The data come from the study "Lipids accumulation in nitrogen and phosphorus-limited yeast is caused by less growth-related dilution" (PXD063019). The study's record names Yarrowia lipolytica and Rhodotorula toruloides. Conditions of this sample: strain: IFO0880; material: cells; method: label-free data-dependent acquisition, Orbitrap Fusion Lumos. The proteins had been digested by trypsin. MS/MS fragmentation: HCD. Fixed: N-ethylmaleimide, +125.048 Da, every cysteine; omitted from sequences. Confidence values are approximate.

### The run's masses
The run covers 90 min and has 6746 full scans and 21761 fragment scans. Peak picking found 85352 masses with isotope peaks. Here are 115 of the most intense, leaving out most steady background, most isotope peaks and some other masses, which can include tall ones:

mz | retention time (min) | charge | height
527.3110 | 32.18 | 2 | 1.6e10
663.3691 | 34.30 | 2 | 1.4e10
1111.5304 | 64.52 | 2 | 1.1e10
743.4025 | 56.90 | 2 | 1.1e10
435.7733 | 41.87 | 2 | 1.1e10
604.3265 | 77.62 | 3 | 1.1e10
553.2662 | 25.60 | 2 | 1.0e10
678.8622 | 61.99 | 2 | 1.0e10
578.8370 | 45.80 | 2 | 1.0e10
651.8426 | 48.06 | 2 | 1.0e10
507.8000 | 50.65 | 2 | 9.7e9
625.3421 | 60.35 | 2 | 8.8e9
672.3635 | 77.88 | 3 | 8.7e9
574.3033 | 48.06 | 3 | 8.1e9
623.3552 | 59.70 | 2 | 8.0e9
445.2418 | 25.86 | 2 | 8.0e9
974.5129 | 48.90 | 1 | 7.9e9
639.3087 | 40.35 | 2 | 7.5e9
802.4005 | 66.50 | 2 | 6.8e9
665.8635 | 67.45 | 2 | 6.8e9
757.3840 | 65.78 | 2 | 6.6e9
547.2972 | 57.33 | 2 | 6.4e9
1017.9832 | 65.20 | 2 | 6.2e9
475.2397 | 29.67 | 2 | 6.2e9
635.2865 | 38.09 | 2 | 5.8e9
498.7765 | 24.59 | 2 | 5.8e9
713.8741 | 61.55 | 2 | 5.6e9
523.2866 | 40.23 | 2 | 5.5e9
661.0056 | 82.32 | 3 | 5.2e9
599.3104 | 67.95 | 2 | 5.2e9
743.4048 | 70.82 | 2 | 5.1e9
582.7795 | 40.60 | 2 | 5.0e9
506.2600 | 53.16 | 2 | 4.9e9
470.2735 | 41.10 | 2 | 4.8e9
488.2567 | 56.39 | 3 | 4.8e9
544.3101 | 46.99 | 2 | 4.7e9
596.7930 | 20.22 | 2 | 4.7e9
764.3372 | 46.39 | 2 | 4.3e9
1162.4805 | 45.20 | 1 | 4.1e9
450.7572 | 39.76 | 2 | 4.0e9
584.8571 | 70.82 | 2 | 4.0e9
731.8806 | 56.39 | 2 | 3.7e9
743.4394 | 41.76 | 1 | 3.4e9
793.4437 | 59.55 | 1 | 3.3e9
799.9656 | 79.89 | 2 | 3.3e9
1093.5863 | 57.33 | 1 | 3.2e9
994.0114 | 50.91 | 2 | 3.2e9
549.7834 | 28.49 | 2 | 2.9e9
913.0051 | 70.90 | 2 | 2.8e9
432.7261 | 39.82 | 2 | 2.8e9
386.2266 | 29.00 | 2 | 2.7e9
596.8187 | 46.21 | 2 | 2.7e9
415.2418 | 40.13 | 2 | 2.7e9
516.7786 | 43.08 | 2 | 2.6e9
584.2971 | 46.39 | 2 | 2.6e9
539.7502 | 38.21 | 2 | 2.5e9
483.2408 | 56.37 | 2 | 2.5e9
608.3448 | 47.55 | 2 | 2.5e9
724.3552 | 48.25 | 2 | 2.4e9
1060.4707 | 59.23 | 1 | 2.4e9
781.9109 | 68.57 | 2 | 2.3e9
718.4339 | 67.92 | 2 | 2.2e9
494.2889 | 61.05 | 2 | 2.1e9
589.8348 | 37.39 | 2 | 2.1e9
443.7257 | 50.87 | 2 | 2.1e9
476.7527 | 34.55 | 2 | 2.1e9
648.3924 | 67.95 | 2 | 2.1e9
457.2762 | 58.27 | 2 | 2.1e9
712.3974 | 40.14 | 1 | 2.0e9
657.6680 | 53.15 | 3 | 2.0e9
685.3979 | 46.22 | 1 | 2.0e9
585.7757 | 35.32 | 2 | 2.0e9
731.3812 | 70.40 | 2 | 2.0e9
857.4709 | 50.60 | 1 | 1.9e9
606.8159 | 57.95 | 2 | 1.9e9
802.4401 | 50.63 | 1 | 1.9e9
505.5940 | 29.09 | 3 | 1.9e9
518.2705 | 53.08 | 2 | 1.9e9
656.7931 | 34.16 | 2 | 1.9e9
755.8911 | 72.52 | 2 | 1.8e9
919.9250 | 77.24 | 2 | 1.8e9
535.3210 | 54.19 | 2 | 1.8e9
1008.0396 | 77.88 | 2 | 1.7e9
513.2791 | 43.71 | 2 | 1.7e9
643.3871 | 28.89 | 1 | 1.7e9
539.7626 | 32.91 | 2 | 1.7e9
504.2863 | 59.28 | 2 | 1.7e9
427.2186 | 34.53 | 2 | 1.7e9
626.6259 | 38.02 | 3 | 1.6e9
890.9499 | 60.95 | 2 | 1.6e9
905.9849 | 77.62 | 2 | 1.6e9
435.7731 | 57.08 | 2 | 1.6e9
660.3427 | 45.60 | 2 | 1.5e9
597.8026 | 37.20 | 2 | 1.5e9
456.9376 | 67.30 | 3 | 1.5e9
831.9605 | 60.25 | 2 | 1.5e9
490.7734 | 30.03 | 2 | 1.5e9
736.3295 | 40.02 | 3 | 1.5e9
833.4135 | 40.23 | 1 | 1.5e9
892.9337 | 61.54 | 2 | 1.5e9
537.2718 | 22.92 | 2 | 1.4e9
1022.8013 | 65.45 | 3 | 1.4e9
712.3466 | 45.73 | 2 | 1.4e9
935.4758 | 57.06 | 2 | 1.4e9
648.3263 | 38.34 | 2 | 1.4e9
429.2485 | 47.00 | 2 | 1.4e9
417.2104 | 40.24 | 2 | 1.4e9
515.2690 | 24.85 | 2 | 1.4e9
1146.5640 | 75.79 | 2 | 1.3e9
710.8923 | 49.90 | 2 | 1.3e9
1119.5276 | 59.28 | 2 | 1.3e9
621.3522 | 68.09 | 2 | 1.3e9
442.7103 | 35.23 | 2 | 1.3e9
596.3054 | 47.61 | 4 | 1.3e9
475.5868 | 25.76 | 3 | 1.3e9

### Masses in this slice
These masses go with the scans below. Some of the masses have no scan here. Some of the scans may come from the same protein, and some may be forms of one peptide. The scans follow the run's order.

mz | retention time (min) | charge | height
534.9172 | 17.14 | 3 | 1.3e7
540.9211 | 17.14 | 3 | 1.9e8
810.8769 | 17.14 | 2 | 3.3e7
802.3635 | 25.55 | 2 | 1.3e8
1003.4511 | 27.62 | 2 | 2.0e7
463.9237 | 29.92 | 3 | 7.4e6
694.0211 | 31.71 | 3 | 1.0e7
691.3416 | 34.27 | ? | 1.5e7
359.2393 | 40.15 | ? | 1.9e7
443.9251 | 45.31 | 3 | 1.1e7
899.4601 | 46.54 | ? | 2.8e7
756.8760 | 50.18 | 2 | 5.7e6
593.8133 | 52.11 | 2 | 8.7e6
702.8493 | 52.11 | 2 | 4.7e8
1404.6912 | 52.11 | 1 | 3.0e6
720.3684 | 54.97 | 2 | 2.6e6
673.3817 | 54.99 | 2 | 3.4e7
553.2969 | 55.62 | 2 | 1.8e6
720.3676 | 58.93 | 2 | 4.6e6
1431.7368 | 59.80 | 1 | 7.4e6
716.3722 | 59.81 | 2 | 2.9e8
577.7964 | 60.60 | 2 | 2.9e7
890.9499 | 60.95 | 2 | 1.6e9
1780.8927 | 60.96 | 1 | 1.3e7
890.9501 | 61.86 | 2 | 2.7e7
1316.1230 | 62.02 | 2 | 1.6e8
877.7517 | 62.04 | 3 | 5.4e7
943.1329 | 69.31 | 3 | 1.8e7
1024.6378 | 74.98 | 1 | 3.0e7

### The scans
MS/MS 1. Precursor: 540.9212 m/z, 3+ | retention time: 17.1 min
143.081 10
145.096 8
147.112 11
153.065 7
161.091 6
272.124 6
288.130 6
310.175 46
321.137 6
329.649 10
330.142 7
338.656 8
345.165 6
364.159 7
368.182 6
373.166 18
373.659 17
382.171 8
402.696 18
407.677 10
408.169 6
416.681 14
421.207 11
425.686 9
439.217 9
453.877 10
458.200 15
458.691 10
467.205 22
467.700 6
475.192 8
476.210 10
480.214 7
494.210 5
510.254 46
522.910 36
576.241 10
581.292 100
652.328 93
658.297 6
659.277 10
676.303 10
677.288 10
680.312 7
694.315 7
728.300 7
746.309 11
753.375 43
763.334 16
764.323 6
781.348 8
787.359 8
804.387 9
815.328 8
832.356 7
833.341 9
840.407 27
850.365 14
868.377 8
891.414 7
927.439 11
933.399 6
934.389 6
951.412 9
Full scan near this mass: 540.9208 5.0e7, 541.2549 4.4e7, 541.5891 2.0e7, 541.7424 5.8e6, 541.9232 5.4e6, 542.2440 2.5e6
Peptide: QPHETTSSTAAAEYK (very strong, 99%)
From: Small subunit of acetolactate synthase-domain containing protein (FGENESH: predicted gene_11.97, A0A0K3CMP7)
Assigned peaks:
m/z 143.08: int AA
m/z 147.11: y1
m/z 272.12: int AAE
m/z 288.13: b5-H2O(2+)
m/z 310.18: y2
m/z 338.66: b6-H2O(2+)
m/z 345.17: b3-H2O
m/z 364.16: int PHE
m/z 368.18: y7-H2O(2+)
m/z 382.17: b7-H2O(2+)
m/z 421.21: y3-H2O
m/z 425.69: b8-H2O(2+)
m/z 439.22: y3
m/z 475.19: b4-NH3
m/z 476.21: b9-H2O(2+)
m/z 510.25: y4
m/z 576.24: b5-NH3
m/z 581.29: y5
m/z 652.33: y6
m/z 676.30: b6-H2O
m/z 677.29: b6-NH3
m/z 694.32: b6
m/z 753.38: y7
m/z 763.33: b7-H2O
m/z 764.32: b7-NH3
m/z 781.35: b7
m/z 840.41: y8
m/z 850.37: b8-H2O
m/z 868.38: b8
m/z 927.44: y9
m/z 951.41: b9-H2O

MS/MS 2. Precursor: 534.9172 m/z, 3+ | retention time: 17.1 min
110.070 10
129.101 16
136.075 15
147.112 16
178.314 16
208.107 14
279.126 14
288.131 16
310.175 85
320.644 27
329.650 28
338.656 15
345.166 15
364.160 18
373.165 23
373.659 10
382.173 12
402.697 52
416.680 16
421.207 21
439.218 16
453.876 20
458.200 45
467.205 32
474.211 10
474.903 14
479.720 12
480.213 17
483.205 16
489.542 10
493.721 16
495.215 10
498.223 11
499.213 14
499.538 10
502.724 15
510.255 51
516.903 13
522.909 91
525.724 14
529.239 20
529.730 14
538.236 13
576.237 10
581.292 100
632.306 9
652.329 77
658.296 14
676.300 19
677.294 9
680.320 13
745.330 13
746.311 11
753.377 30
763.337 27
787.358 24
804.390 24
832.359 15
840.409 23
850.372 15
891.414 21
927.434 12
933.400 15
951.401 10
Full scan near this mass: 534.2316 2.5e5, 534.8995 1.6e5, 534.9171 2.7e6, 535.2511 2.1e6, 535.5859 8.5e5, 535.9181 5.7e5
Relative to scan 1, this peptide measures about 18.01 Da lighter. Shared peaks include that scan's y2, y3, y4, y5, y6, y7, y8 and y9. Moved by the same mass: that scan's b6 to 676.30, b7 to 763.34, b8 to 850.37.
Peptide: QPHETT[-18.0106]SSTAAAEYK (weak, 60%); QPHETTS[-18.0106]STAAAEYK (very weak, 10%); QPHE[-18.0106]TTSSTAAAEYK (very weak, 10%); QPHET[-18.0106]TSSTAAAEYK (very weak, 10%)
From: Small subunit of acetolactate synthase-domain containing protein (FGENESH: predicted gene_11.97, A0A0K3CMP7)
Assigned peaks, taking the likeliest candidate:
m/z 110.07: immonium H
m/z 129.10: y1-H2O
m/z 136.08: immonium Y
m/z 147.11: y1
m/z 208.11: b2-H2O
m/z 288.13: b5-H2O(2+)
m/z 310.18: y2
m/z 329.65: b6-H2O(2+)
m/z 338.66: b6(2+)
m/z 345.17: b3-H2O
m/z 364.16: int PHE
m/z 373.17: b7-H2O(2+)
m/z 373.66: b7-NH3(2+)
m/z 382.17: b7(2+)
m/z 416.68: b8-H2O(2+)
m/z 421.21: y3-H2O
m/z 439.22: y3
m/z 467.21: b9-H2O(2+)
m/z 474.21: b4-H2O
m/z 502.72: b10-H2O(2+)
m/z 510.26: y4
m/z 529.24: precursor-NH3(3+)
m/z 576.24: b5-NH3
m/z 581.29: y5
m/z 652.33: y6
m/z 658.30: b6-H2O
m/z 676.30: b6
m/z 745.33: b7-H2O
m/z 746.31: b7-NH3
m/z 753.38: y7
m/z 763.34: b7
m/z 832.36: b8-H2O
m/z 840.41: y8
m/z 850.37: b8
m/z 927.43: y9
m/z 933.40: b9-H2O

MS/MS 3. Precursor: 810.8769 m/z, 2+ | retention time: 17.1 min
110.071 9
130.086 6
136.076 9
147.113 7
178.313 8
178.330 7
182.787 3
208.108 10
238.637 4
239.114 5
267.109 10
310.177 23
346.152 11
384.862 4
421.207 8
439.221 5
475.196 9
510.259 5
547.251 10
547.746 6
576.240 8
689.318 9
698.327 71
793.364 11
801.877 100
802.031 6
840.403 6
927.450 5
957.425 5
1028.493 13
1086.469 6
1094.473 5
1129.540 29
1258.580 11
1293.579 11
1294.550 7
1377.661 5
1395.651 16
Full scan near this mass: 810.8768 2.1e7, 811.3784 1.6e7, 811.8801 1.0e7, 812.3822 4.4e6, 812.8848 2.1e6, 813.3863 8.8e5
The same neutral mass as scan 1, in a different charge state and at about the same time. Recurring here: that scan's y1, y2, y3, y4, y8 and y9.
Peptide: QPHETTSSTAAAEYK (very strong, 99%)
From: Small subunit of acetolactate synthase-domain containing protein (FGENESH: predicted gene_11.97, A0A0K3CMP7)
Assigned peaks:
m/z 110.07: immonium H
m/z 130.09: y1-NH3
m/z 136.08: immonium Y
m/z 147.11: y1
m/z 208.11: b2-H2O
m/z 239.11: int HE-CO
m/z 267.11: int HE
m/z 310.18: y2
m/z 346.15: b3-NH3
m/z 421.21: y3-H2O
m/z 439.22: y3
m/z 475.20: b4-NH3
m/z 510.26: y4
m/z 547.25: b11-H2O(2+)
m/z 547.75: b11-NH3(2+)
m/z 576.24: b5-NH3
m/z 689.32: y13-H2O(2+)
m/z 698.33: y13(2+)
m/z 801.88: precursor-H2O(2+)
m/z 840.40: y8
m/z 927.45: y9
m/z 1028.49: y10
m/z 1094.47: b11-NH3
m/z 1129.54: y11
m/z 1258.58: y12
m/z 1293.58: b13-H2O
m/z 1294.55: b13-NH3
m/z 1395.65: y13

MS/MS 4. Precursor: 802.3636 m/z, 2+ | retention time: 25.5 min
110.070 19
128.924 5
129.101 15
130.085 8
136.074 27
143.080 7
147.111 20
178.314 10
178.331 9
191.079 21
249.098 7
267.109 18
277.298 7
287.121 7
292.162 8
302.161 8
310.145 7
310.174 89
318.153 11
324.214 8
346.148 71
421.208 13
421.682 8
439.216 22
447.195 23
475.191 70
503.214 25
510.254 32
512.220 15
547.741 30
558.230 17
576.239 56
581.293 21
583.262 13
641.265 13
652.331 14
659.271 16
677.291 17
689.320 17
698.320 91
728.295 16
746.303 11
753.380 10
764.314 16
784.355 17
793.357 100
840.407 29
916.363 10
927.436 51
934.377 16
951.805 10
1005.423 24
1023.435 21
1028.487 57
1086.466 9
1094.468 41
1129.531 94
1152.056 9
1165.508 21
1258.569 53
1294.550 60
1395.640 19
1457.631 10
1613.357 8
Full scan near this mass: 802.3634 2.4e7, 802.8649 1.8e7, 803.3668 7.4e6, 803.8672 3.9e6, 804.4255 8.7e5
Against scan 3, this peptide measures about 17.03 Da lighter. Shared peaks include scan 3's y4, y8, y9, y10, y11, y12, y13 and y13(2+).
Peptide: [-17.0265]-QPHETTSSTAAAEYK (very strong, 99%)
From: Small subunit of acetolactate synthase-domain containing protein (FGENESH: predicted gene_11.97, A0A0K3CMP7)
Assigned peaks:
m/z 110.07: immonium H
m/z 129.10: y1-H2O
m/z 130.09: y1-NH3
m/z 136.07: immonium Y
m/z 143.08: int AA
m/z 147.11: y1
m/z 191.08: b2-H2O
m/z 249.10: int HE-H2O
m/z 267.11: int HE
m/z 292.16: y2-H2O
m/z 310.17: y2
m/z 318.15: a3
m/z 346.15: b3
m/z 421.21: y3-H2O
m/z 439.22: y3
m/z 447.20: a4
m/z 475.19: b4
m/z 503.21: b10-H2O(2+)
m/z 510.25: y4
m/z 512.22: b10(2+)
m/z 547.74: b11(2+)
m/z 558.23: b5-H2O
m/z 576.24: b5
m/z 581.29: y5
m/z 583.26: b12(2+)
m/z 652.33: y6
m/z 659.27: b6-H2O
m/z 677.29: b6
m/z 689.32: y13-H2O(2+)
m/z 698.32: y13(2+)
m/z 746.30: b7-H2O
m/z 753.38: y7
m/z 764.31: b7
m/z 793.36: precursor-H2O(2+)
m/z 840.41: y8
m/z 927.44: y9
m/z 934.38: b9-H2O
m/z 1005.42: b10-H2O
m/z 1023.44: b10
m/z 1028.49: y10
m/z 1094.47: b11
m/z 1129.53: y11
m/z 1165.51: b12
m/z 1258.57: y12
m/z 1294.55: b13
m/z 1395.64: y13
m/z 1457.63: b14

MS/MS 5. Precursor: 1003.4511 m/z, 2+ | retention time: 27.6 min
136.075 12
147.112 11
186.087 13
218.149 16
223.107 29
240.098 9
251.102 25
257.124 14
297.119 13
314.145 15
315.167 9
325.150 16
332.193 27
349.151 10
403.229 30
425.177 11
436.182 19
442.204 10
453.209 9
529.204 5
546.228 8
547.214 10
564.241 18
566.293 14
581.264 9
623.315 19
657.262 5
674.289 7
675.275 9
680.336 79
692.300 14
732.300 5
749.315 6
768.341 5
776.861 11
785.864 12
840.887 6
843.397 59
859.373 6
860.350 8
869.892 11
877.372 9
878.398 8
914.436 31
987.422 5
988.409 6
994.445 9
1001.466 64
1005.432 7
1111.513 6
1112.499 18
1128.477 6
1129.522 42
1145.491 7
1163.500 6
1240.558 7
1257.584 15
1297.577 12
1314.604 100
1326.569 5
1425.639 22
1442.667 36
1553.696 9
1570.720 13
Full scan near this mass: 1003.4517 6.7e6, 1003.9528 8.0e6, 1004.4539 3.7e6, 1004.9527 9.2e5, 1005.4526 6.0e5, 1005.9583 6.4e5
Peptide: SYGQQQGQQSAYGGYANAK (very strong, 99%)
From: RNA polymerase II degradation factor 1 (Rt10032_c02g1048, A0A511K9K8)
Assigned peaks:
m/z 136.08: immonium Y
m/z 147.11: y1
m/z 186.09: int GQ
m/z 218.15: y2
m/z 223.11: a2
m/z 251.10: b2
m/z 257.12: int QQ
m/z 314.15: int GQQ
m/z 315.17: y3-NH3
m/z 332.19: y3
m/z 349.15: int YGQ
m/z 403.23: y4
m/z 436.18: b4
m/z 442.20: int GQQQ
m/z 546.23: b5-H2O
m/z 547.21: b5-NH3
m/z 564.24: b5
m/z 566.29: y5
m/z 623.32: y6
m/z 674.29: b6-H2O
m/z 675.28: b6-NH3
m/z 680.34: y7
m/z 692.30: b6
m/z 732.30: b7-NH3
m/z 749.32: b7
m/z 776.86: y15-H2O(2+)
m/z 785.86: y15(2+)
m/z 840.89: y16-H2O(2+)
m/z 843.40: y8
m/z 859.37: b8-H2O
m/z 860.35: b8-NH3
m/z 869.89: y17-NH3(2+)
m/z 877.37: b8
m/z 878.40: y17(2+)
m/z 914.44: y9
m/z 987.42: b9-H2O
m/z 988.41: b9-NH3
m/z 994.45: precursor-H2O(2+)
m/z 1001.47: y10
m/z 1005.43: b9
m/z 1111.51: y11-H2O
m/z 1112.50: y11-NH3
m/z 1129.52: y11
m/z 1145.49: b11-H2O
m/z 1163.50: b11
m/z 1240.56: y12-NH3
m/z 1257.58: y12
m/z 1297.58: y13-NH3
m/z 1314.60: y13
m/z 1326.57: b12
m/z 1425.64: y14-NH3
m/z 1442.67: y14
m/z 1553.70: y15-NH3
m/z 1570.72: y15

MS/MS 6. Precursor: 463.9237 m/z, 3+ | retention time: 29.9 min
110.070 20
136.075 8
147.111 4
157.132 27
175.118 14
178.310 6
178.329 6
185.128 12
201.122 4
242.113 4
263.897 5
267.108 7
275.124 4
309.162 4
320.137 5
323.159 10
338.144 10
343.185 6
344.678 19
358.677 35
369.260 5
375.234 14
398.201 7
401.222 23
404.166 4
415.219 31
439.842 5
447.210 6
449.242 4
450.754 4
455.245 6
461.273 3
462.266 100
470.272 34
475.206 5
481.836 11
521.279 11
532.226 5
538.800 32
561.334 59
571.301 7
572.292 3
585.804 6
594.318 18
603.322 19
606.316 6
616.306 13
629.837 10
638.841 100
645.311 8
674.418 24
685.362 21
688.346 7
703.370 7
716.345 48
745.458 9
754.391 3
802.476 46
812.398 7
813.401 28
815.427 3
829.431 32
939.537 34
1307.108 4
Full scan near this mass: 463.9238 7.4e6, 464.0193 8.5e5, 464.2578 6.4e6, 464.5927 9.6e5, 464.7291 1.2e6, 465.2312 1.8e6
Peptide: LAEHHGALVSSLR (very strong, 99%)
From: E3 ubiquitin-protein ligase (FGENESH: predicted gene_6.311, A0A0K3CEZ9)
Assigned peaks:
m/z 110.07: immonium H
m/z 157.13: a2
m/z 175.12: y1
m/z 185.13: b2
m/z 201.12: int SL
m/z 267.11: int EH
m/z 275.12: int HH
m/z 320.14: int AEH-H2O
m/z 323.16: b6(2+)
m/z 338.14: int AEH
m/z 358.68: b7(2+)
m/z 375.23: y3
m/z 404.17: int EHH
m/z 415.22: b8(2+)
m/z 462.27: y4
m/z 470.27: y9(2+)
m/z 475.21: int AEHH
m/z 538.80: y10(2+)
m/z 561.33: y5
m/z 594.32: y11-H2O(2+)
m/z 603.32: y11(2+)
m/z 629.84: y12-H2O(2+)
m/z 638.84: y12(2+)
m/z 645.31: b6
m/z 674.42: y6
m/z 716.35: b7
m/z 745.46: y7
m/z 802.48: y8
m/z 829.43: b8
m/z 939.54: y9

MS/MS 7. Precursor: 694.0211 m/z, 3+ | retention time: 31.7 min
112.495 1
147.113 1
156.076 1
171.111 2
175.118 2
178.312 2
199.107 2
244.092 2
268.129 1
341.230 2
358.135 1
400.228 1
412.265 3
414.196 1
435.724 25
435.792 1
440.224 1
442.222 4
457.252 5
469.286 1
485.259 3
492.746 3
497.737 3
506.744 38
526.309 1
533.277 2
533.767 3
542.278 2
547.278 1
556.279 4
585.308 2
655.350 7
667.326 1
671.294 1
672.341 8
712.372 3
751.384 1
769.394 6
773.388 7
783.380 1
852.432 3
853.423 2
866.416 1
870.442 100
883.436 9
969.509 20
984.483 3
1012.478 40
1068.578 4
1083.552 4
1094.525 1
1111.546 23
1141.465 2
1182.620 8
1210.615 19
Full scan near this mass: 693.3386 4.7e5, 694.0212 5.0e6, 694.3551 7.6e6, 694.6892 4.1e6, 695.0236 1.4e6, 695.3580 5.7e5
Peptide: RALAGGEGGNEVVPTSQGPQR (very strong, 99%)
From: Nup53/35/40-type RNA recognition motif-domain containing protein (AAT19DRAFT_12056, A0A2T0AF68)
Assigned peaks:
m/z 171.11: int PT-CO
m/z 175.12: y1
m/z 199.11: int PT
m/z 244.09: int NE
m/z 341.23: b3
m/z 358.14: int EGGN
m/z 400.23: y3
m/z 412.27: b4
m/z 414.20: int PTSQ
m/z 435.72: y8(2+)
m/z 440.22: y4-NH3
m/z 442.22: b10(2+)
m/z 457.25: y4
m/z 469.29: b5
m/z 485.26: y9(2+)
m/z 497.74: b11-H2O(2+)
m/z 506.74: b11(2+)
m/z 526.31: b6
m/z 556.28: b12(2+)
m/z 585.31: y5
m/z 655.35: b7
m/z 672.34: y6
m/z 712.37: b8
m/z 751.38: b9-H2O
m/z 769.39: b9
m/z 773.39: y7
m/z 852.43: y8-H2O
m/z 866.42: b10-NH3
m/z 870.44: y8
m/z 883.44: b10
m/z 969.51: y9
m/z 984.48: a11
m/z 1012.48: b11
m/z 1068.58: y10
m/z 1083.55: a12
m/z 1094.53: b12-NH3
m/z 1111.55: b12
m/z 1182.62: a13
m/z 1210.62: b13

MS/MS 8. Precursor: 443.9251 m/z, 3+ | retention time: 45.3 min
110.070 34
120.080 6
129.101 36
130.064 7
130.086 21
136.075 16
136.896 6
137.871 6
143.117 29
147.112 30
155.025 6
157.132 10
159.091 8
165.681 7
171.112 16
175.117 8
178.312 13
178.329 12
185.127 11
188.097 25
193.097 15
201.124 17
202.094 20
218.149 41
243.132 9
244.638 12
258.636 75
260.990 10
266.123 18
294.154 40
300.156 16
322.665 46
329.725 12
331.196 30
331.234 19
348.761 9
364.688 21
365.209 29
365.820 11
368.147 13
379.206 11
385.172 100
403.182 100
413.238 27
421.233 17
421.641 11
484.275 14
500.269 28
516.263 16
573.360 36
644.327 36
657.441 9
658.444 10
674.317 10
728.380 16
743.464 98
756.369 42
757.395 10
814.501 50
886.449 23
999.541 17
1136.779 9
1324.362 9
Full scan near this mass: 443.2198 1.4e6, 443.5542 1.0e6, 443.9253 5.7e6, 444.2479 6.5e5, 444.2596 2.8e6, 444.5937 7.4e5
Peptide: HQHLAGIELIAK (very strong, 99%)
From: Small subunit of acetolactate synthase-domain containing protein (FGENESH: predicted gene_11.97, A0A0K3CMP7)
Assigned peaks:
m/z 110.07: immonium H
m/z 129.10: y1-H2O
m/z 130.09: y1-NH3
m/z 143.12: int GI-CO
m/z 147.11: y1
m/z 157.13: int LA-CO
m/z 171.11: int GI
m/z 185.13: int LA
m/z 201.12: y2-NH3
m/z 202.09: b3(2+)
m/z 218.15: y2
m/z 243.13: int IE
m/z 258.64: b4(2+)
m/z 266.12: b2
m/z 294.15: b5(2+)
m/z 300.16: int GIE
m/z 322.67: b6(2+)
m/z 331.23: y3
m/z 379.21: b7(2+)
m/z 385.17: b3-H2O
m/z 403.18: b3
m/z 413.24: int GIEL
m/z 500.27: b9(2+)
m/z 516.26: b4
m/z 573.36: y5
m/z 644.33: b6
m/z 743.46: y7
m/z 814.50: y8
m/z 886.45: b8
m/z 999.54: b9

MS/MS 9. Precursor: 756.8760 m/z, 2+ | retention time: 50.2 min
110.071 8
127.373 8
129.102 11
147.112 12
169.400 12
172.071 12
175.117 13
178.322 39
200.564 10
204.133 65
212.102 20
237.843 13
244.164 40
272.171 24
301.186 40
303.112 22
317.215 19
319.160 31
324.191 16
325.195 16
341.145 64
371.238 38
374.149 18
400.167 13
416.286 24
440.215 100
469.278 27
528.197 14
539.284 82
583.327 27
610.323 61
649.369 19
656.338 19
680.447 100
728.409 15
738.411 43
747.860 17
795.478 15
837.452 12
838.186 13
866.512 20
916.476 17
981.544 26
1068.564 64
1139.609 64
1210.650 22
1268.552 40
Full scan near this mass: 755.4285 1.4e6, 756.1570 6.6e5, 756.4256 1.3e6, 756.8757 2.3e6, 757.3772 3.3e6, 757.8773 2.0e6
Peptide: GNMAASDADPVIVPR (very strong, 99%)
From: E3 ubiquitin-protein ligase (FGENESH: predicted gene_6.311, A0A0K3CEZ9)
Assigned peaks:
m/z 172.07: b2
m/z 175.12: y1
m/z 272.17: y2
m/z 303.11: b3
m/z 371.24: y3
m/z 374.15: b4
m/z 680.45: y6
m/z 747.86: precursor-H2O(2+)
m/z 795.48: y7
m/z 866.51: y8
m/z 981.54: y9
m/z 1068.56: y10
m/z 1139.61: y11
m/z 1210.65: y12

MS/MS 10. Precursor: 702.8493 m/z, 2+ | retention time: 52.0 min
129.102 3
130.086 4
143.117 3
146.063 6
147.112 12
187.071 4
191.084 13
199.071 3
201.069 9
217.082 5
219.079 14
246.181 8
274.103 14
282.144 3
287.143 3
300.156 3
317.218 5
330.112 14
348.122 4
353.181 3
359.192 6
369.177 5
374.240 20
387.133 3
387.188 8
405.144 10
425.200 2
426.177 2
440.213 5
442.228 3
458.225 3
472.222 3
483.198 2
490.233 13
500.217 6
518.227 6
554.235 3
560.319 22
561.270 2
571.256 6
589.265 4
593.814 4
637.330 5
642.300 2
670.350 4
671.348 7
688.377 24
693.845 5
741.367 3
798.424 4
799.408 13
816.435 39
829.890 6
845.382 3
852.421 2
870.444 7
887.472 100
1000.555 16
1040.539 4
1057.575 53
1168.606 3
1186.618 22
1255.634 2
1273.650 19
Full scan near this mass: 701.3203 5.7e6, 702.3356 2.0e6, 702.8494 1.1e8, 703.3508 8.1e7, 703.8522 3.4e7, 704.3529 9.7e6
Peptide: MSEGLAQQWGAVK (very strong, 99%)
From: RNA polymerase II degradation factor 1 (Rt10032_c02g1048, A0A511K9K8)
Assigned peaks:
m/z 129.10: y1-H2O
m/z 130.09: y1-NH3
m/z 147.11: y1
m/z 187.07: int EG
m/z 191.08: a2
m/z 199.07: int SE-H2O
m/z 201.07: b2-H2O
m/z 217.08: int SE
m/z 219.08: b2
m/z 246.18: y2
m/z 274.10: int SEG
m/z 282.14: int EGL-H2O
m/z 300.16: int EGL
m/z 317.22: y3
m/z 330.11: b3-H2O
m/z 348.12: b3
m/z 374.24: y4
m/z 387.13: b4-H2O
m/z 387.19: int SEGL
m/z 405.14: b4
m/z 490.23: a5
m/z 500.22: b5-H2O
m/z 518.23: b5
m/z 560.32: y5
m/z 561.27: a6
m/z 571.26: b6-H2O
m/z 589.27: b6
m/z 593.81: y11(2+)
m/z 637.33: y12(2+)
m/z 671.35: y6-NH3
m/z 688.38: y6
m/z 693.85: precursor-H2O(2+)
m/z 799.41: y7-NH3
m/z 816.44: y7
m/z 845.38: b8
m/z 870.44: y8-NH3
m/z 887.47: y8
m/z 1000.56: y9
m/z 1057.58: y10
m/z 1168.61: y11-H2O
m/z 1186.62: y11
m/z 1255.63: y12-H2O
m/z 1273.65: y12

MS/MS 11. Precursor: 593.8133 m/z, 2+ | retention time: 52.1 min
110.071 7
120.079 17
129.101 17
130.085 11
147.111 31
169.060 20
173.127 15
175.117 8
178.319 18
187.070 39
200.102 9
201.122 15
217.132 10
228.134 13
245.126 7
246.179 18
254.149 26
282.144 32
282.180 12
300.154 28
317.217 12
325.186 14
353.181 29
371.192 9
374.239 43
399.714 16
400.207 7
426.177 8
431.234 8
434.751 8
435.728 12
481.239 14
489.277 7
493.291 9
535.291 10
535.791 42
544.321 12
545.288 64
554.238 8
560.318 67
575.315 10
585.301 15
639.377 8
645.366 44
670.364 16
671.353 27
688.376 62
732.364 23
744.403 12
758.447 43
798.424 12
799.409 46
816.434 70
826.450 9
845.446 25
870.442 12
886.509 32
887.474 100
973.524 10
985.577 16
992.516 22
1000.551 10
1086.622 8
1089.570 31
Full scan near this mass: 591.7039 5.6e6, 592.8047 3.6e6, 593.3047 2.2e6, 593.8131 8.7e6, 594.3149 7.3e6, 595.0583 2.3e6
Against scan 10, the neutral mass is about 218.07 Da lighter. The two peak together, so the shorter may have broken off the longer in the ion source. Shared peaks include scan 10's y2, y3, y4, y5, y6, y7, y8 and y9. Moved by the same mass: scan 10's b4 to 187.07 (b2 here), b5 to 300.15 (b3 here), b6 to 371.19 (b4 here).
Peptide: EGLAQQWGAVK (very strong, 99%)
From: RNA polymerase II degradation factor 1 (Rt10032_c02g1048, A0A511K9K8)
Assigned peaks:
m/z 129.10: y1-H2O
m/z 130.09: y1-NH3
m/z 147.11: y1
m/z 169.06: b2-H2O
m/z 187.07: b2
m/z 200.10: int AQ
m/z 228.13: int GAV
m/z 246.18: y2
m/z 282.14: b3-H2O
m/z 300.15: b3
m/z 317.22: y3
m/z 353.18: b4-H2O
m/z 371.19: b4
m/z 374.24: y4
m/z 400.21: y7-NH3(2+)
m/z 435.73: y8-NH3(2+)
m/z 481.24: b5-H2O
m/z 560.32: y5
m/z 585.30: precursor-NH3(2+)
m/z 671.35: y6-NH3
m/z 688.38: y6
m/z 799.41: y7-NH3
m/z 816.43: y7
m/z 870.44: y8-NH3
m/z 887.47: y8
m/z 1000.55: y9

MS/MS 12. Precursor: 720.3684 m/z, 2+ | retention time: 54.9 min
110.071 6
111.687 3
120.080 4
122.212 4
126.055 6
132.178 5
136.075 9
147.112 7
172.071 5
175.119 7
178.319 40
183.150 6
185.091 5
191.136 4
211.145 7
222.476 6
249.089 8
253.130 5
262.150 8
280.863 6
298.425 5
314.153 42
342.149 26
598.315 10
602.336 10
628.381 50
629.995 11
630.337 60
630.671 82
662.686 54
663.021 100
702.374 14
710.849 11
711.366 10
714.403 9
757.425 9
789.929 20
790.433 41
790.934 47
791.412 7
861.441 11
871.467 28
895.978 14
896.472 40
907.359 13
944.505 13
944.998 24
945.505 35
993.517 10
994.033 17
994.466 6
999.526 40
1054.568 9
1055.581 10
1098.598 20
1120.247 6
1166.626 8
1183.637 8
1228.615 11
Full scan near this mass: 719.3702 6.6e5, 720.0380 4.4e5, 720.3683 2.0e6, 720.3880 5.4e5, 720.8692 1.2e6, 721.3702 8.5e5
Peptide: CLVQNEPGVLSR (very strong, 99%)
From: Small subunit of acetolactate synthase-domain containing protein (FGENESH: predicted gene_11.97, A0A0K3CMP7)
Assigned peaks:
m/z 175.12: y1
m/z 262.15: y2
m/z 314.15: a2
m/z 342.15: b2
m/z 628.38: y6
m/z 711.37: precursor-H2O(2+)
m/z 757.43: y7
m/z 871.47: y8
m/z 999.53: y9
m/z 1098.60: y10

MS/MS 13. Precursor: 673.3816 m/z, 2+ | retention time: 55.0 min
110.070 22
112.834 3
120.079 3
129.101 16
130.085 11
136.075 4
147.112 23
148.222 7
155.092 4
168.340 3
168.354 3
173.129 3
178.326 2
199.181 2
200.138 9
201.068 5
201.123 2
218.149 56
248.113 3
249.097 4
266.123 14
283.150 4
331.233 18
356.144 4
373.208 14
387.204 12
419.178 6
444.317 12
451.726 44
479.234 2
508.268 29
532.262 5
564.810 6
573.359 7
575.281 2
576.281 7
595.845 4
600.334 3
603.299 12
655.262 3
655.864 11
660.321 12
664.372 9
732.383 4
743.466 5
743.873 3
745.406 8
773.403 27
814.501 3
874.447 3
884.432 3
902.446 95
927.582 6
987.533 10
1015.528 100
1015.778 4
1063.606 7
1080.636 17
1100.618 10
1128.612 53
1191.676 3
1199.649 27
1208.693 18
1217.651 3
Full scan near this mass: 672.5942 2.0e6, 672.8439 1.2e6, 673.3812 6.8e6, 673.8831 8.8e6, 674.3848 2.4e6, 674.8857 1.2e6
Compared with scan 8, this peptide measures about 16.00 Da heavier. The peaks in common include that scan's b2, y1, y2, y3, y5, y7 and y8. Shifted by that mass, divided by the ion's charge: that scan's b3 to 419.18, b4 to 532.26, b6 to 660.32, b7(2+) to 387.20, b8 to 902.45.
Peptide: HQH[+15.9949]LAGIELIAK (strong, 90%)
From: Small subunit of acetolactate synthase-domain containing protein (FGENESH: predicted gene_11.97, A0A0K3CMP7)
Assigned peaks:
m/z 110.07: immonium H
m/z 129.10: y1-H2O
m/z 130.09: y1-NH3
m/z 147.11: y1
m/z 200.14: y2-H2O
m/z 201.12: y2-NH3
m/z 218.15: y2
m/z 248.11: b2-H2O
m/z 249.10: b2-NH3
m/z 266.12: b2
m/z 331.23: y3
m/z 387.20: b7(2+)
m/z 419.18: b3
m/z 444.32: y4
m/z 451.73: b8(2+)
m/z 508.27: b9(2+)
m/z 532.26: b4
m/z 564.81: b10(2+)
m/z 573.36: y5
m/z 595.85: y11-H2O(2+)
m/z 600.33: b11(2+)
m/z 603.30: b5
m/z 660.32: b6
m/z 664.37: precursor-H2O(2+)
m/z 743.47: y7
m/z 745.41: a7
m/z 773.40: b7
m/z 814.50: y8
m/z 874.45: a8
m/z 884.43: b8-H2O
m/z 902.45: b8
m/z 927.58: y9
m/z 987.53: a9
m/z 1015.53: b9
m/z 1063.61: y10-NH3
m/z 1080.64: y10
m/z 1100.62: a10
m/z 1128.61: b10
m/z 1191.68: y11-NH3
m/z 1199.65: b11
m/z 1208.69: y11

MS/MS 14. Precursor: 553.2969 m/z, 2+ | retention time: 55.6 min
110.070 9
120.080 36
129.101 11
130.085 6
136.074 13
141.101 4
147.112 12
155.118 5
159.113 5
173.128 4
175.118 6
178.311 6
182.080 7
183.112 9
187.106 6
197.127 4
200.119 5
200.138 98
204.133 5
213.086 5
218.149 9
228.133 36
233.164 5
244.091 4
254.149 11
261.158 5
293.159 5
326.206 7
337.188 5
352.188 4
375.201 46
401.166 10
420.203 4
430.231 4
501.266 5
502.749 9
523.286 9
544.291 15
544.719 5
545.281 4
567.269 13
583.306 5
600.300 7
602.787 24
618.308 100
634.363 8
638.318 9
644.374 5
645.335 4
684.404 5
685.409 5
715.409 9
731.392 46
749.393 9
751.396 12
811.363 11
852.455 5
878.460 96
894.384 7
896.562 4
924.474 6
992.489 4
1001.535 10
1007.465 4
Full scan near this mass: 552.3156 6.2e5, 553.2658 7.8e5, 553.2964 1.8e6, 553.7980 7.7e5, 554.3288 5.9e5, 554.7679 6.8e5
Peptide: NLFLPTSDAK (very strong, 99%)
From: E3 ubiquitin-protein ligase (FGENESH: predicted gene_6.311, A0A0K3CEZ9)
Assigned peaks:
m/z 120.08: immonium F
m/z 129.10: y1-H2O
m/z 130.09: y1-NH3
m/z 147.11: y1
m/z 200.14: a2
m/z 218.15: y2
m/z 228.13: b2
m/z 233.16: int LF-CO
m/z 261.16: int LF
m/z 375.20: b3
m/z 401.17: int PTSD
m/z 420.20: y4
m/z 544.29: precursor-H2O(2+)
m/z 600.30: y6-H2O
m/z 618.31: y6
m/z 731.39: y7
m/z 878.46: y8

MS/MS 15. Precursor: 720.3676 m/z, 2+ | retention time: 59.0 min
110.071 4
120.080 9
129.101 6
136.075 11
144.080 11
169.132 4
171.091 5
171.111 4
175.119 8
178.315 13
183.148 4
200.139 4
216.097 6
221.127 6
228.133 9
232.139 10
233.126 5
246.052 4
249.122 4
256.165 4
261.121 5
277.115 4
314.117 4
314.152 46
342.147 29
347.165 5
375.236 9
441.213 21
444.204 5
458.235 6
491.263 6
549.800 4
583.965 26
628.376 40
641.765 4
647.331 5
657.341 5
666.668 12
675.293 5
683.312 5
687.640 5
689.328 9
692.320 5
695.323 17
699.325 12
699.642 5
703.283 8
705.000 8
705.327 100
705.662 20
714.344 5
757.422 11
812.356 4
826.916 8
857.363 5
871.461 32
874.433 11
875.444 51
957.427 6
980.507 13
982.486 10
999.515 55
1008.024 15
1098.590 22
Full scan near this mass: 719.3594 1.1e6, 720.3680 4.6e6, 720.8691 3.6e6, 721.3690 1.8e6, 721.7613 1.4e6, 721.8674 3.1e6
Same precursor as scan 12, but 4 min later. Shared peaks include that scan's b2, y1, y6, y7, y8, y9 and y10.
Peptide: CLVQNEPGVLSR (very strong, 99%)
From: Small subunit of acetolactate synthase-domain containing protein (FGENESH: predicted gene_11.97, A0A0K3CMP7)
Assigned peaks:
m/z 175.12: y1
m/z 314.15: a2
m/z 342.15: b2
m/z 375.24: y3
m/z 441.21: b3
m/z 491.26: y9-H2O(2+)
m/z 549.80: y10(2+)
m/z 628.38: y6
m/z 683.31: b5
m/z 757.42: y7
m/z 812.36: b6
m/z 871.46: y8
m/z 982.49: y9-NH3
m/z 999.52: y9
m/z 1098.59: y10

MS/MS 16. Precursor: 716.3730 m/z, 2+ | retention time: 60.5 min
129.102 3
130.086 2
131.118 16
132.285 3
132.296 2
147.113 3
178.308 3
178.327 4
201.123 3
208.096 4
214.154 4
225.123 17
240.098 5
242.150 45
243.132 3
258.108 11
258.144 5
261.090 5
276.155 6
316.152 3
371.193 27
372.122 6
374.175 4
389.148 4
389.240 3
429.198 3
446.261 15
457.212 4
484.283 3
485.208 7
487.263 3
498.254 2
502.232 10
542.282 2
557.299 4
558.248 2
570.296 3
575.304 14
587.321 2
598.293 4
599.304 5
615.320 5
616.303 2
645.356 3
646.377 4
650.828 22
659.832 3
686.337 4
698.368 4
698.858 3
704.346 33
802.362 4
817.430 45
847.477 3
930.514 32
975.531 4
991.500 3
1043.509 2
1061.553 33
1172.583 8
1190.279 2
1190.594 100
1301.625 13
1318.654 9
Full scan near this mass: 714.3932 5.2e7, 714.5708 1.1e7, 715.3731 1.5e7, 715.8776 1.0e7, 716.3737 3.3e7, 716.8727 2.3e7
Peptide: IQEMLIEEGIEK (very strong, 99%)
From: Rab escort protein (Rt10032_c01g0599, A0A511K8B2)
Assigned peaks:
m/z 129.10: y1-H2O
m/z 130.09: y1-NH3
m/z 147.11: y1
m/z 214.15: a2
m/z 225.12: b2-NH3
m/z 240.10: int QE-H2O
m/z 242.15: b2
m/z 243.13: int IE
m/z 258.11: int QE
m/z 258.14: y2-H2O
m/z 261.09: int EM
m/z 276.16: y2
m/z 371.19: b3
m/z 374.18: int EML
m/z 389.15: int QEM
m/z 389.24: y3
m/z 429.20: int IEEG
m/z 446.26: y4
m/z 485.21: b4-NH3
m/z 502.23: b4
m/z 557.30: y5-H2O
m/z 575.30: y5
m/z 587.32: a5
m/z 598.29: b5-NH3
m/z 615.32: b5
m/z 650.83: y11-H2O(2+)
m/z 659.83: y11(2+)
m/z 686.34: y6-H2O
m/z 704.35: y6
m/z 817.43: y7
m/z 930.51: y8
m/z 1043.51: b9
m/z 1061.55: y9
m/z 1172.58: y10-H2O
m/z 1190.59: y10
m/z 1301.63: y11-NH3
m/z 1318.65: y11

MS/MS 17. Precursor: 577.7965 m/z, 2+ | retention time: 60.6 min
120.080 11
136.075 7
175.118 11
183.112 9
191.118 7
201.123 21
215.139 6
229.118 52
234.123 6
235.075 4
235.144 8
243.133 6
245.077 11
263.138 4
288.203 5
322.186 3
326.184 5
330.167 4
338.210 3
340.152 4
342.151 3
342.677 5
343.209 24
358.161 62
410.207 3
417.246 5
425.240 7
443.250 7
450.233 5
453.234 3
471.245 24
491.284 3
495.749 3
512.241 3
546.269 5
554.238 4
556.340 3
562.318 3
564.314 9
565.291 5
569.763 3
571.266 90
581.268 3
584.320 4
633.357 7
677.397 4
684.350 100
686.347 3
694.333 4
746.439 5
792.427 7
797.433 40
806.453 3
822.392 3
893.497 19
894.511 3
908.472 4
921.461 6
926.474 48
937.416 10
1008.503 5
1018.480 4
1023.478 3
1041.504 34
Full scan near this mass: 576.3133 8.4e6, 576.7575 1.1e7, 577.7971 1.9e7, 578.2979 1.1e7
Peptide: LDELICPAR (very strong, 99%)
From: Pre-rRNA-processing protein IPI3 (AAT19DRAFT_10718, A0A2S9ZZI1)
Assigned peaks:
m/z 175.12: y1
m/z 201.12: a2
m/z 215.14: int EL-CO
m/z 229.12: b2
m/z 243.13: int EL
m/z 245.08: int DE
m/z 326.18: y3-NH3
m/z 330.17: a3
m/z 340.15: b3-H2O
m/z 342.15: int IC
m/z 342.68: y5(2+)
m/z 343.21: y3
m/z 358.16: b3
m/z 443.25: a4
m/z 453.23: b4-H2O
m/z 471.25: b4
m/z 554.24: y4-NH3
m/z 571.27: y4
m/z 684.35: y5
m/z 797.43: y6
m/z 908.47: y7-H2O
m/z 926.47: y7
m/z 1041.50: y8
Probable second peptide in the scan: M[+15.9949]SEDLFELR (2+), giving b2 235.08, y2 288.20, y3 417.25, y4 564.31, y5 677.40, y6 792.43, y7 921.46, y8 1008.50

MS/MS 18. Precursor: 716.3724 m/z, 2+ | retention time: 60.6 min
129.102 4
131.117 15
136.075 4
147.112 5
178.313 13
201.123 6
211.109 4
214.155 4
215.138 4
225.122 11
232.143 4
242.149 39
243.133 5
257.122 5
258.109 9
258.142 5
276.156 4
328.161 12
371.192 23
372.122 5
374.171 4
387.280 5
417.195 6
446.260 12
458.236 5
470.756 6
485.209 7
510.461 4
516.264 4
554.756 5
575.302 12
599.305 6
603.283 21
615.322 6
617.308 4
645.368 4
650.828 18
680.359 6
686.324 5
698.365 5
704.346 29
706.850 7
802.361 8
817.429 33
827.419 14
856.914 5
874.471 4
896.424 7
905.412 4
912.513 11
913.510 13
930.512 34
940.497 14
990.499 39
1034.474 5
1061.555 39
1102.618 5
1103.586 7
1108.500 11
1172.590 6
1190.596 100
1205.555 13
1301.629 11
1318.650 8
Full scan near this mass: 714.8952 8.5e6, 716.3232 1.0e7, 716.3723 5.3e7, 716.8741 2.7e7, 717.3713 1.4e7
The same precursor as scan 16 and at about the same time. Shared peaks include scan 16's y4, y5, y6, y7, y8, y9, y10 and y11.
Peptide: IQEMLIEEGIEK (very strong, 99%)
From: Rab escort protein (Rt10032_c01g0599, A0A511K8B2)
Assigned peaks:
m/z 129.10: y1-H2O
m/z 147.11: y1
m/z 214.16: a2
m/z 215.14: int IE-CO
m/z 225.12: b2-NH3
m/z 242.15: b2
m/z 243.13: int IE
m/z 258.11: int QE
m/z 258.14: y2-H2O
m/z 276.16: y2
m/z 371.19: b3
m/z 374.17: int EML
m/z 446.26: y4
m/z 485.21: b4-NH3
m/z 575.30: y5
m/z 615.32: b5
m/z 650.83: y11-H2O(2+)
m/z 704.35: y6
m/z 817.43: y7
m/z 930.51: y8
m/z 1061.56: y9
m/z 1172.59: y10-H2O
m/z 1190.60: y10
m/z 1301.63: y11-NH3
m/z 1318.65: y11

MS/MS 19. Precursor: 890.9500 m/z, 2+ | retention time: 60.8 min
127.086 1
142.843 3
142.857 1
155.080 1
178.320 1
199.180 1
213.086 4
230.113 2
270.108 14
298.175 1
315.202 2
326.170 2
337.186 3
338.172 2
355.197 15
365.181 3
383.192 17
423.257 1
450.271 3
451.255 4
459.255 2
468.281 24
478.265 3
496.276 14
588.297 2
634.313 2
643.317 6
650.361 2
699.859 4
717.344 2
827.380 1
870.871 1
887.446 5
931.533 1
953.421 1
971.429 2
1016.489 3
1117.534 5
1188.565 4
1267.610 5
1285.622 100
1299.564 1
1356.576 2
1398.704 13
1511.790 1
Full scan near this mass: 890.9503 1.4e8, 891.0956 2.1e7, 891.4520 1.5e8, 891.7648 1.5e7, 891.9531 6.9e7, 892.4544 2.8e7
Peptide: GPDILPATEGLEEGSPAK (very strong, 99%)
From: Small subunit of acetolactate synthase-domain containing protein (FGENESH: predicted gene_11.97, A0A0K3CMP7)
Assigned peaks:
m/z 127.09: a2
m/z 155.08: b2
m/z 213.09: int PD
m/z 270.11: b3
m/z 298.18: y3-NH3
m/z 315.20: y3
m/z 326.17: int PDI
m/z 355.20: a4
m/z 365.18: b4-H2O
m/z 383.19: b4
m/z 459.26: y5
m/z 468.28: a5
m/z 478.27: b5-H2O
m/z 496.28: b5
m/z 588.30: y6
m/z 634.31: y13-H2O(2+)
m/z 643.32: y13(2+)
m/z 699.86: y14(2+)
m/z 717.34: y7
m/z 887.45: y9
m/z 1016.49: y10
m/z 1117.53: y11
m/z 1188.57: y12
m/z 1267.61: y13-H2O
m/z 1285.62: y13
m/z 1398.70: y14
m/z 1511.79: y15
Probable second peptide in the scan: QLHSAIPIAPESAGGGGDMSFSTSTPR (3+), giving b6 650.36, b9 931.53, y13 1299.56, y14 1356.58

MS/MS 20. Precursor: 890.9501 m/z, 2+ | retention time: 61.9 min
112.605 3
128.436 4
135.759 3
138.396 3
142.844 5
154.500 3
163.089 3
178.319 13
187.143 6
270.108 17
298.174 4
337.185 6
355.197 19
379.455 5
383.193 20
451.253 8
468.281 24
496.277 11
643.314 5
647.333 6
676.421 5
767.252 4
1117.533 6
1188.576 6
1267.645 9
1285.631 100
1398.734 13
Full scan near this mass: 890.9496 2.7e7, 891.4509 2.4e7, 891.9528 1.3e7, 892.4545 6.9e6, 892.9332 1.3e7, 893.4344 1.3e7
The same precursor as scan 19. Shared peaks include that scan's b3, b4, b5, y11, y12, y13, y13(2+) and y14.
Peptide: GPDILPATEGLEEGSPAK (strong, 90%)
From: Small subunit of acetolactate synthase-domain containing protein (FGENESH: predicted gene_11.97, A0A0K3CMP7)
Assigned peaks:
m/z 270.11: b3
m/z 298.17: y3-NH3
m/z 355.20: a4
m/z 383.19: b4
m/z 468.28: a5
m/z 496.28: b5
m/z 643.31: y13(2+)
m/z 1117.53: y11
m/z 1188.58: y12
m/z 1285.63: y13
m/z 1398.73: y14

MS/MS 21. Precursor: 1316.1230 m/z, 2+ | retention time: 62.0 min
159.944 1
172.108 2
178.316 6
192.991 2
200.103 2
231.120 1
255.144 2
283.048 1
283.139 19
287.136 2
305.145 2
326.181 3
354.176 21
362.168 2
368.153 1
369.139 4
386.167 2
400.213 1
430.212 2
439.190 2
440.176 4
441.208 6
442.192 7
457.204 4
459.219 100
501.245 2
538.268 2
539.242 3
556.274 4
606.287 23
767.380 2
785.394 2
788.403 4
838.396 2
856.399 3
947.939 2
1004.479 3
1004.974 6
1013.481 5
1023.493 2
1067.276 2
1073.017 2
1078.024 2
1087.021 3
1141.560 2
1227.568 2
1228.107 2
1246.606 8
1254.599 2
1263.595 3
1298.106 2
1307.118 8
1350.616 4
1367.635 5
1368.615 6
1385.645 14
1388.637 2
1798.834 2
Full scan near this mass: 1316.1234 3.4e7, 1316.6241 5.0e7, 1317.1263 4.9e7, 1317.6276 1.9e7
Peptide: QEQAVQTAFSHSAPTQSNLFPGQAS (very strong, 99%)
From: RNA polymerase II degradation factor 1 (Rt10032_c02g1048, A0A511K9K8)
Assigned peaks:
m/z 172.11: int QA-CO
m/z 200.10: int QA
m/z 283.14: int PGQ
m/z 287.14: y3-H2O
m/z 305.15: y3
m/z 354.18: int PGQA
m/z 362.17: y4
m/z 368.15: b3-H2O
m/z 369.14: b3-NH3
m/z 386.17: b3
m/z 430.21: int FPGQ
m/z 439.19: b4-H2O
m/z 440.18: b4-NH3
m/z 441.21: y5-H2O
m/z 442.19: y5-NH3
m/z 457.20: b4
m/z 459.22: y5
m/z 538.27: b5-H2O
m/z 539.24: b5-NH3
m/z 556.27: b5
m/z 606.29: y6
m/z 767.38: b7-H2O
m/z 838.40: b8-H2O
m/z 947.94: b18-H2O(2+)
m/z 1004.48: b19-H2O(2+)
m/z 1004.97: b19-NH3(2+)
m/z 1013.48: b19(2+)
m/z 1078.02: b20-H2O(2+)
m/z 1087.02: b20(2+)
m/z 1227.57: b11
m/z 1228.11: b23(2+)
m/z 1246.61: y12
m/z 1254.60: b24-H2O(2+)
m/z 1263.60: b24(2+)
m/z 1307.12: precursor-H2O(2+)
m/z 1367.64: b13-H2O
m/z 1368.62: b13-NH3
m/z 1385.65: b13
m/z 1798.83: b17

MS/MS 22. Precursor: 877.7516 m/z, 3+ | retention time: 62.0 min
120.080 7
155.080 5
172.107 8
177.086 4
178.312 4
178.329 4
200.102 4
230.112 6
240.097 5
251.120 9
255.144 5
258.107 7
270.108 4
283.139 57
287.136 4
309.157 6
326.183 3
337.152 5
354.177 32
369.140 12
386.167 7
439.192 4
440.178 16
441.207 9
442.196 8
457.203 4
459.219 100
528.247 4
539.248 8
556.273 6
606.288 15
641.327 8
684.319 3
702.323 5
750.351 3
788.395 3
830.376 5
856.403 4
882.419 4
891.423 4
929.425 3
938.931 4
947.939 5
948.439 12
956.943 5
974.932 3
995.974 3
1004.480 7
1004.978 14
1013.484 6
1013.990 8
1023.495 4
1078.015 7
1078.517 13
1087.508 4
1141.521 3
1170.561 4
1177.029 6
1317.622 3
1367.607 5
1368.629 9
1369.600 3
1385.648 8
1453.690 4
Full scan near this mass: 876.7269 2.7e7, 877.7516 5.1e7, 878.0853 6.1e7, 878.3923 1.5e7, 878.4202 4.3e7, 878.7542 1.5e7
The same neutral mass as scan 21, in a different charge state and at about the same time. Recurring here: scan 21's b3, b4, b5, b13, b19(2+), y5 and y6.
Peptide: QEQAVQTAFSHSAPTQSNLFPGQAS (very strong, 99%)
From: RNA polymerase II degradation factor 1 (Rt10032_c02g1048, A0A511K9K8)
Assigned peaks:
m/z 120.08: immonium F
m/z 155.08: int PG
m/z 172.11: int QA-CO
m/z 177.09: y2
m/z 200.10: int QA
m/z 230.11: a2
m/z 240.10: b2-H2O
m/z 258.11: b2
m/z 283.14: int PGQ
m/z 287.14: y3-H2O
m/z 354.18: int PGQA
m/z 369.14: b3-NH3
m/z 386.17: b3
m/z 439.19: b4-H2O
m/z 440.18: b4-NH3
m/z 441.21: y5-H2O
m/z 442.20: y5-NH3
m/z 457.20: b4
m/z 459.22: y5
m/z 539.25: b5-NH3
m/z 556.27: b5
m/z 606.29: y6
m/z 641.33: int PTQSNL
m/z 684.32: b6
m/z 856.40: b8
m/z 947.94: b18-H2O(2+)
m/z 948.44: b18-NH3(2+)
m/z 956.94: b18(2+)
m/z 1004.48: b19-H2O(2+)
m/z 1004.98: b19-NH3(2+)
m/z 1013.48: b19(2+)
m/z 1013.99: b19(2+)+i
m/z 1078.02: b20-H2O(2+)
m/z 1078.52: b20-NH3(2+)
m/z 1317.62: y13
m/z 1368.63: b13-NH3
m/z 1385.65: b13

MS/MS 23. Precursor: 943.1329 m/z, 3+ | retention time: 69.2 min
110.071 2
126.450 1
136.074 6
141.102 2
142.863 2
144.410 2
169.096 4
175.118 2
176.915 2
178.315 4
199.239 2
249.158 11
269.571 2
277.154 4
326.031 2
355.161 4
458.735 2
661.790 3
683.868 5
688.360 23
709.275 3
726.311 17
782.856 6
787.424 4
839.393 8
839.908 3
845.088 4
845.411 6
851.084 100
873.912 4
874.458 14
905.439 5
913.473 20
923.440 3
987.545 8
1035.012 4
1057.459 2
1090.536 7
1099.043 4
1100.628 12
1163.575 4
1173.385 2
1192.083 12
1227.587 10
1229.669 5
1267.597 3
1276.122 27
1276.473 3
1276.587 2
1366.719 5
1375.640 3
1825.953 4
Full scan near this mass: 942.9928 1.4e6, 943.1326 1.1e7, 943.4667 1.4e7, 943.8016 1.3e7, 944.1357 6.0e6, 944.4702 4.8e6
Peptide: LYPAGEQNEPAYQHELLSVPTSLDR (very strong, 99%)
From: E3 ubiquitin-protein ligase (FGENESH: predicted gene_6.311, A0A0K3CEZ9)
Assigned peaks:
m/z 110.07: immonium H
m/z 136.07: immonium Y
m/z 141.10: int PA-CO
m/z 169.10: int PA
m/z 175.12: y1
m/z 249.16: a2
m/z 277.15: b2
m/z 355.16: int PAGE
m/z 683.87: y12(2+)
m/z 688.36: y6
m/z 787.42: y7
m/z 851.08: y23(3+)
m/z 874.46: y8
m/z 905.44: y24(3+)
m/z 913.47: y16(2+)
m/z 987.55: y9
m/z 1035.01: y18(2+)
m/z 1090.54: y19-NH3(2+)
m/z 1099.04: y19(2+)
m/z 1100.63: y10
m/z 1163.58: y20(2+)
m/z 1192.08: y21(2+)
m/z 1227.59: y22(2+)
m/z 1229.67: y11
m/z 1267.60: y23-NH3(2+)
m/z 1276.12: y23(2+)
m/z 1366.72: y12
m/z 1825.95: y16

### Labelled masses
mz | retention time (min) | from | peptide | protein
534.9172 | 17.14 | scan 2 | QPHETT[-18.0106]SSTAAAEYK (site uncertain) | Small subunit of acetolactate synthase-domain containing protein (A0A0K3CMP7)
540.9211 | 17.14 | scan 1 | QPHETTSSTAAAEYK | Small subunit of acetolactate synthase-domain containing protein (A0A0K3CMP7)
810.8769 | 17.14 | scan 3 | QPHETTSSTAAAEYK | Small subunit of acetolactate synthase-domain containing protein (A0A0K3CMP7)
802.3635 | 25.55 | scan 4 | [-17.0265]-QPHETTSSTAAAEYK | Small subunit of acetolactate synthase-domain containing protein (A0A0K3CMP7)
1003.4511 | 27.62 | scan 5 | SYGQQQGQQSAYGGYANAK | RNA polymerase II degradation factor 1 (A0A511K9K8)
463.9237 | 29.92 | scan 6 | LAEHHGALVSSLR | E3 ubiquitin-protein ligase (A0A0K3CEZ9)
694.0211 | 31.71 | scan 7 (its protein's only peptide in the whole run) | RALAGGEGGNEVVPTSQGPQR | Nup53/35/40-type RNA recognition motif-domain containing protein (A0A2T0AF68) (rests on one peptide)
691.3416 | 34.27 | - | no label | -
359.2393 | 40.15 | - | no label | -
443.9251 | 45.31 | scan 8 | HQHLAGIELIAK | Small subunit of acetolactate synthase-domain containing protein (A0A0K3CMP7)
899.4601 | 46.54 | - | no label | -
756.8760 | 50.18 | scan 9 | GNMAASDADPVIVPR | E3 ubiquitin-protein ligase (A0A0K3CEZ9)
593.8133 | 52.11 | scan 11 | EGLAQQWGAVK | RNA polymerase II degradation factor 1 (A0A511K9K8)
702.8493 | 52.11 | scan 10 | MSEGLAQQWGAVK | RNA polymerase II degradation factor 1 (A0A511K9K8)
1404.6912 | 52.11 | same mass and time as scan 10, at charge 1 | MSEGLAQQWGAVK | RNA polymerase II degradation factor 1 (A0A511K9K8)
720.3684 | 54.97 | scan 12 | CLVQNEPGVLSR | Small subunit of acetolactate synthase-domain containing protein (A0A0K3CMP7)
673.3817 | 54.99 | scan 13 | HQH[+15.9949]LAGIELIAK | Small subunit of acetolactate synthase-domain containing protein (A0A0K3CMP7)
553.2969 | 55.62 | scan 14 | NLFLPTSDAK | E3 ubiquitin-protein ligase (A0A0K3CEZ9)
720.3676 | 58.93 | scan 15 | CLVQNEPGVLSR | Small subunit of acetolactate synthase-domain containing protein (A0A0K3CMP7)
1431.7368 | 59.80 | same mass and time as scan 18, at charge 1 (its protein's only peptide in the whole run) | IQEMLIEEGIEK | Rab escort protein (A0A511K8B2) (rests on one peptide)
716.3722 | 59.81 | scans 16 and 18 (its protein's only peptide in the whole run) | IQEMLIEEGIEK | Rab escort protein (A0A511K8B2) (rests on one peptide)
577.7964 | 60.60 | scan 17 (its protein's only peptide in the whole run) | LDELICPAR | Pre-rRNA-processing protein IPI3 (A0A2S9ZZI1) (rests on one peptide)
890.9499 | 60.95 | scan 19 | GPDILPATEGLEEGSPAK | Small subunit of acetolactate synthase-domain containing protein (A0A0K3CMP7)
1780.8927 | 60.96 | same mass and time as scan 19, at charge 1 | GPDILPATEGLEEGSPAK | Small subunit of acetolactate synthase-domain containing protein (A0A0K3CMP7)
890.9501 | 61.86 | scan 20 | GPDILPATEGLEEGSPAK | Small subunit of acetolactate synthase-domain containing protein (A0A0K3CMP7)
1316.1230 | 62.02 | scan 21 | QEQAVQTAFSHSAPTQSNLFPGQAS | RNA polymerase II degradation factor 1 (A0A511K9K8)
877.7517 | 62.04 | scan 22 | QEQAVQTAFSHSAPTQSNLFPGQAS | RNA polymerase II degradation factor 1 (A0A511K9K8)
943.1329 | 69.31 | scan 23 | LYPAGEQNEPAYQHELLSVPTSLDR | E3 ubiquitin-protein ligase (A0A0K3CEZ9)
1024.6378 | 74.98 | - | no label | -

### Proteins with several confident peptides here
- Scans 1, 2, 3, 4, 8, 12, 13, 15, 19 and 20: 4 peptides of Small subunit of acetolactate synthase-domain containing protein (FGENESH: predicted gene_11.97, A0A0K3CMP7). These scans cover residues 51-65, 112-123, 212-229 and 265-276 of its 357 residues.
- Scans 5, 10, 11, 21 and 22: 4 peptides of RNA polymerase II degradation factor 1 (Rt10032_c02g1048, A0A511K9K8). These scans cover residues 92-104, 555-579 and 869-887 of its 897 residues.
- Scans 6, 9, 14 and 23: 4 peptides of E3 ubiquitin-protein ligase (FGENESH: predicted gene_6.311, A0A0K3CEZ9). These scans cover residues 76-85, 1082-1096, 1225-1237 and 1342-1366 of its 2024 residues.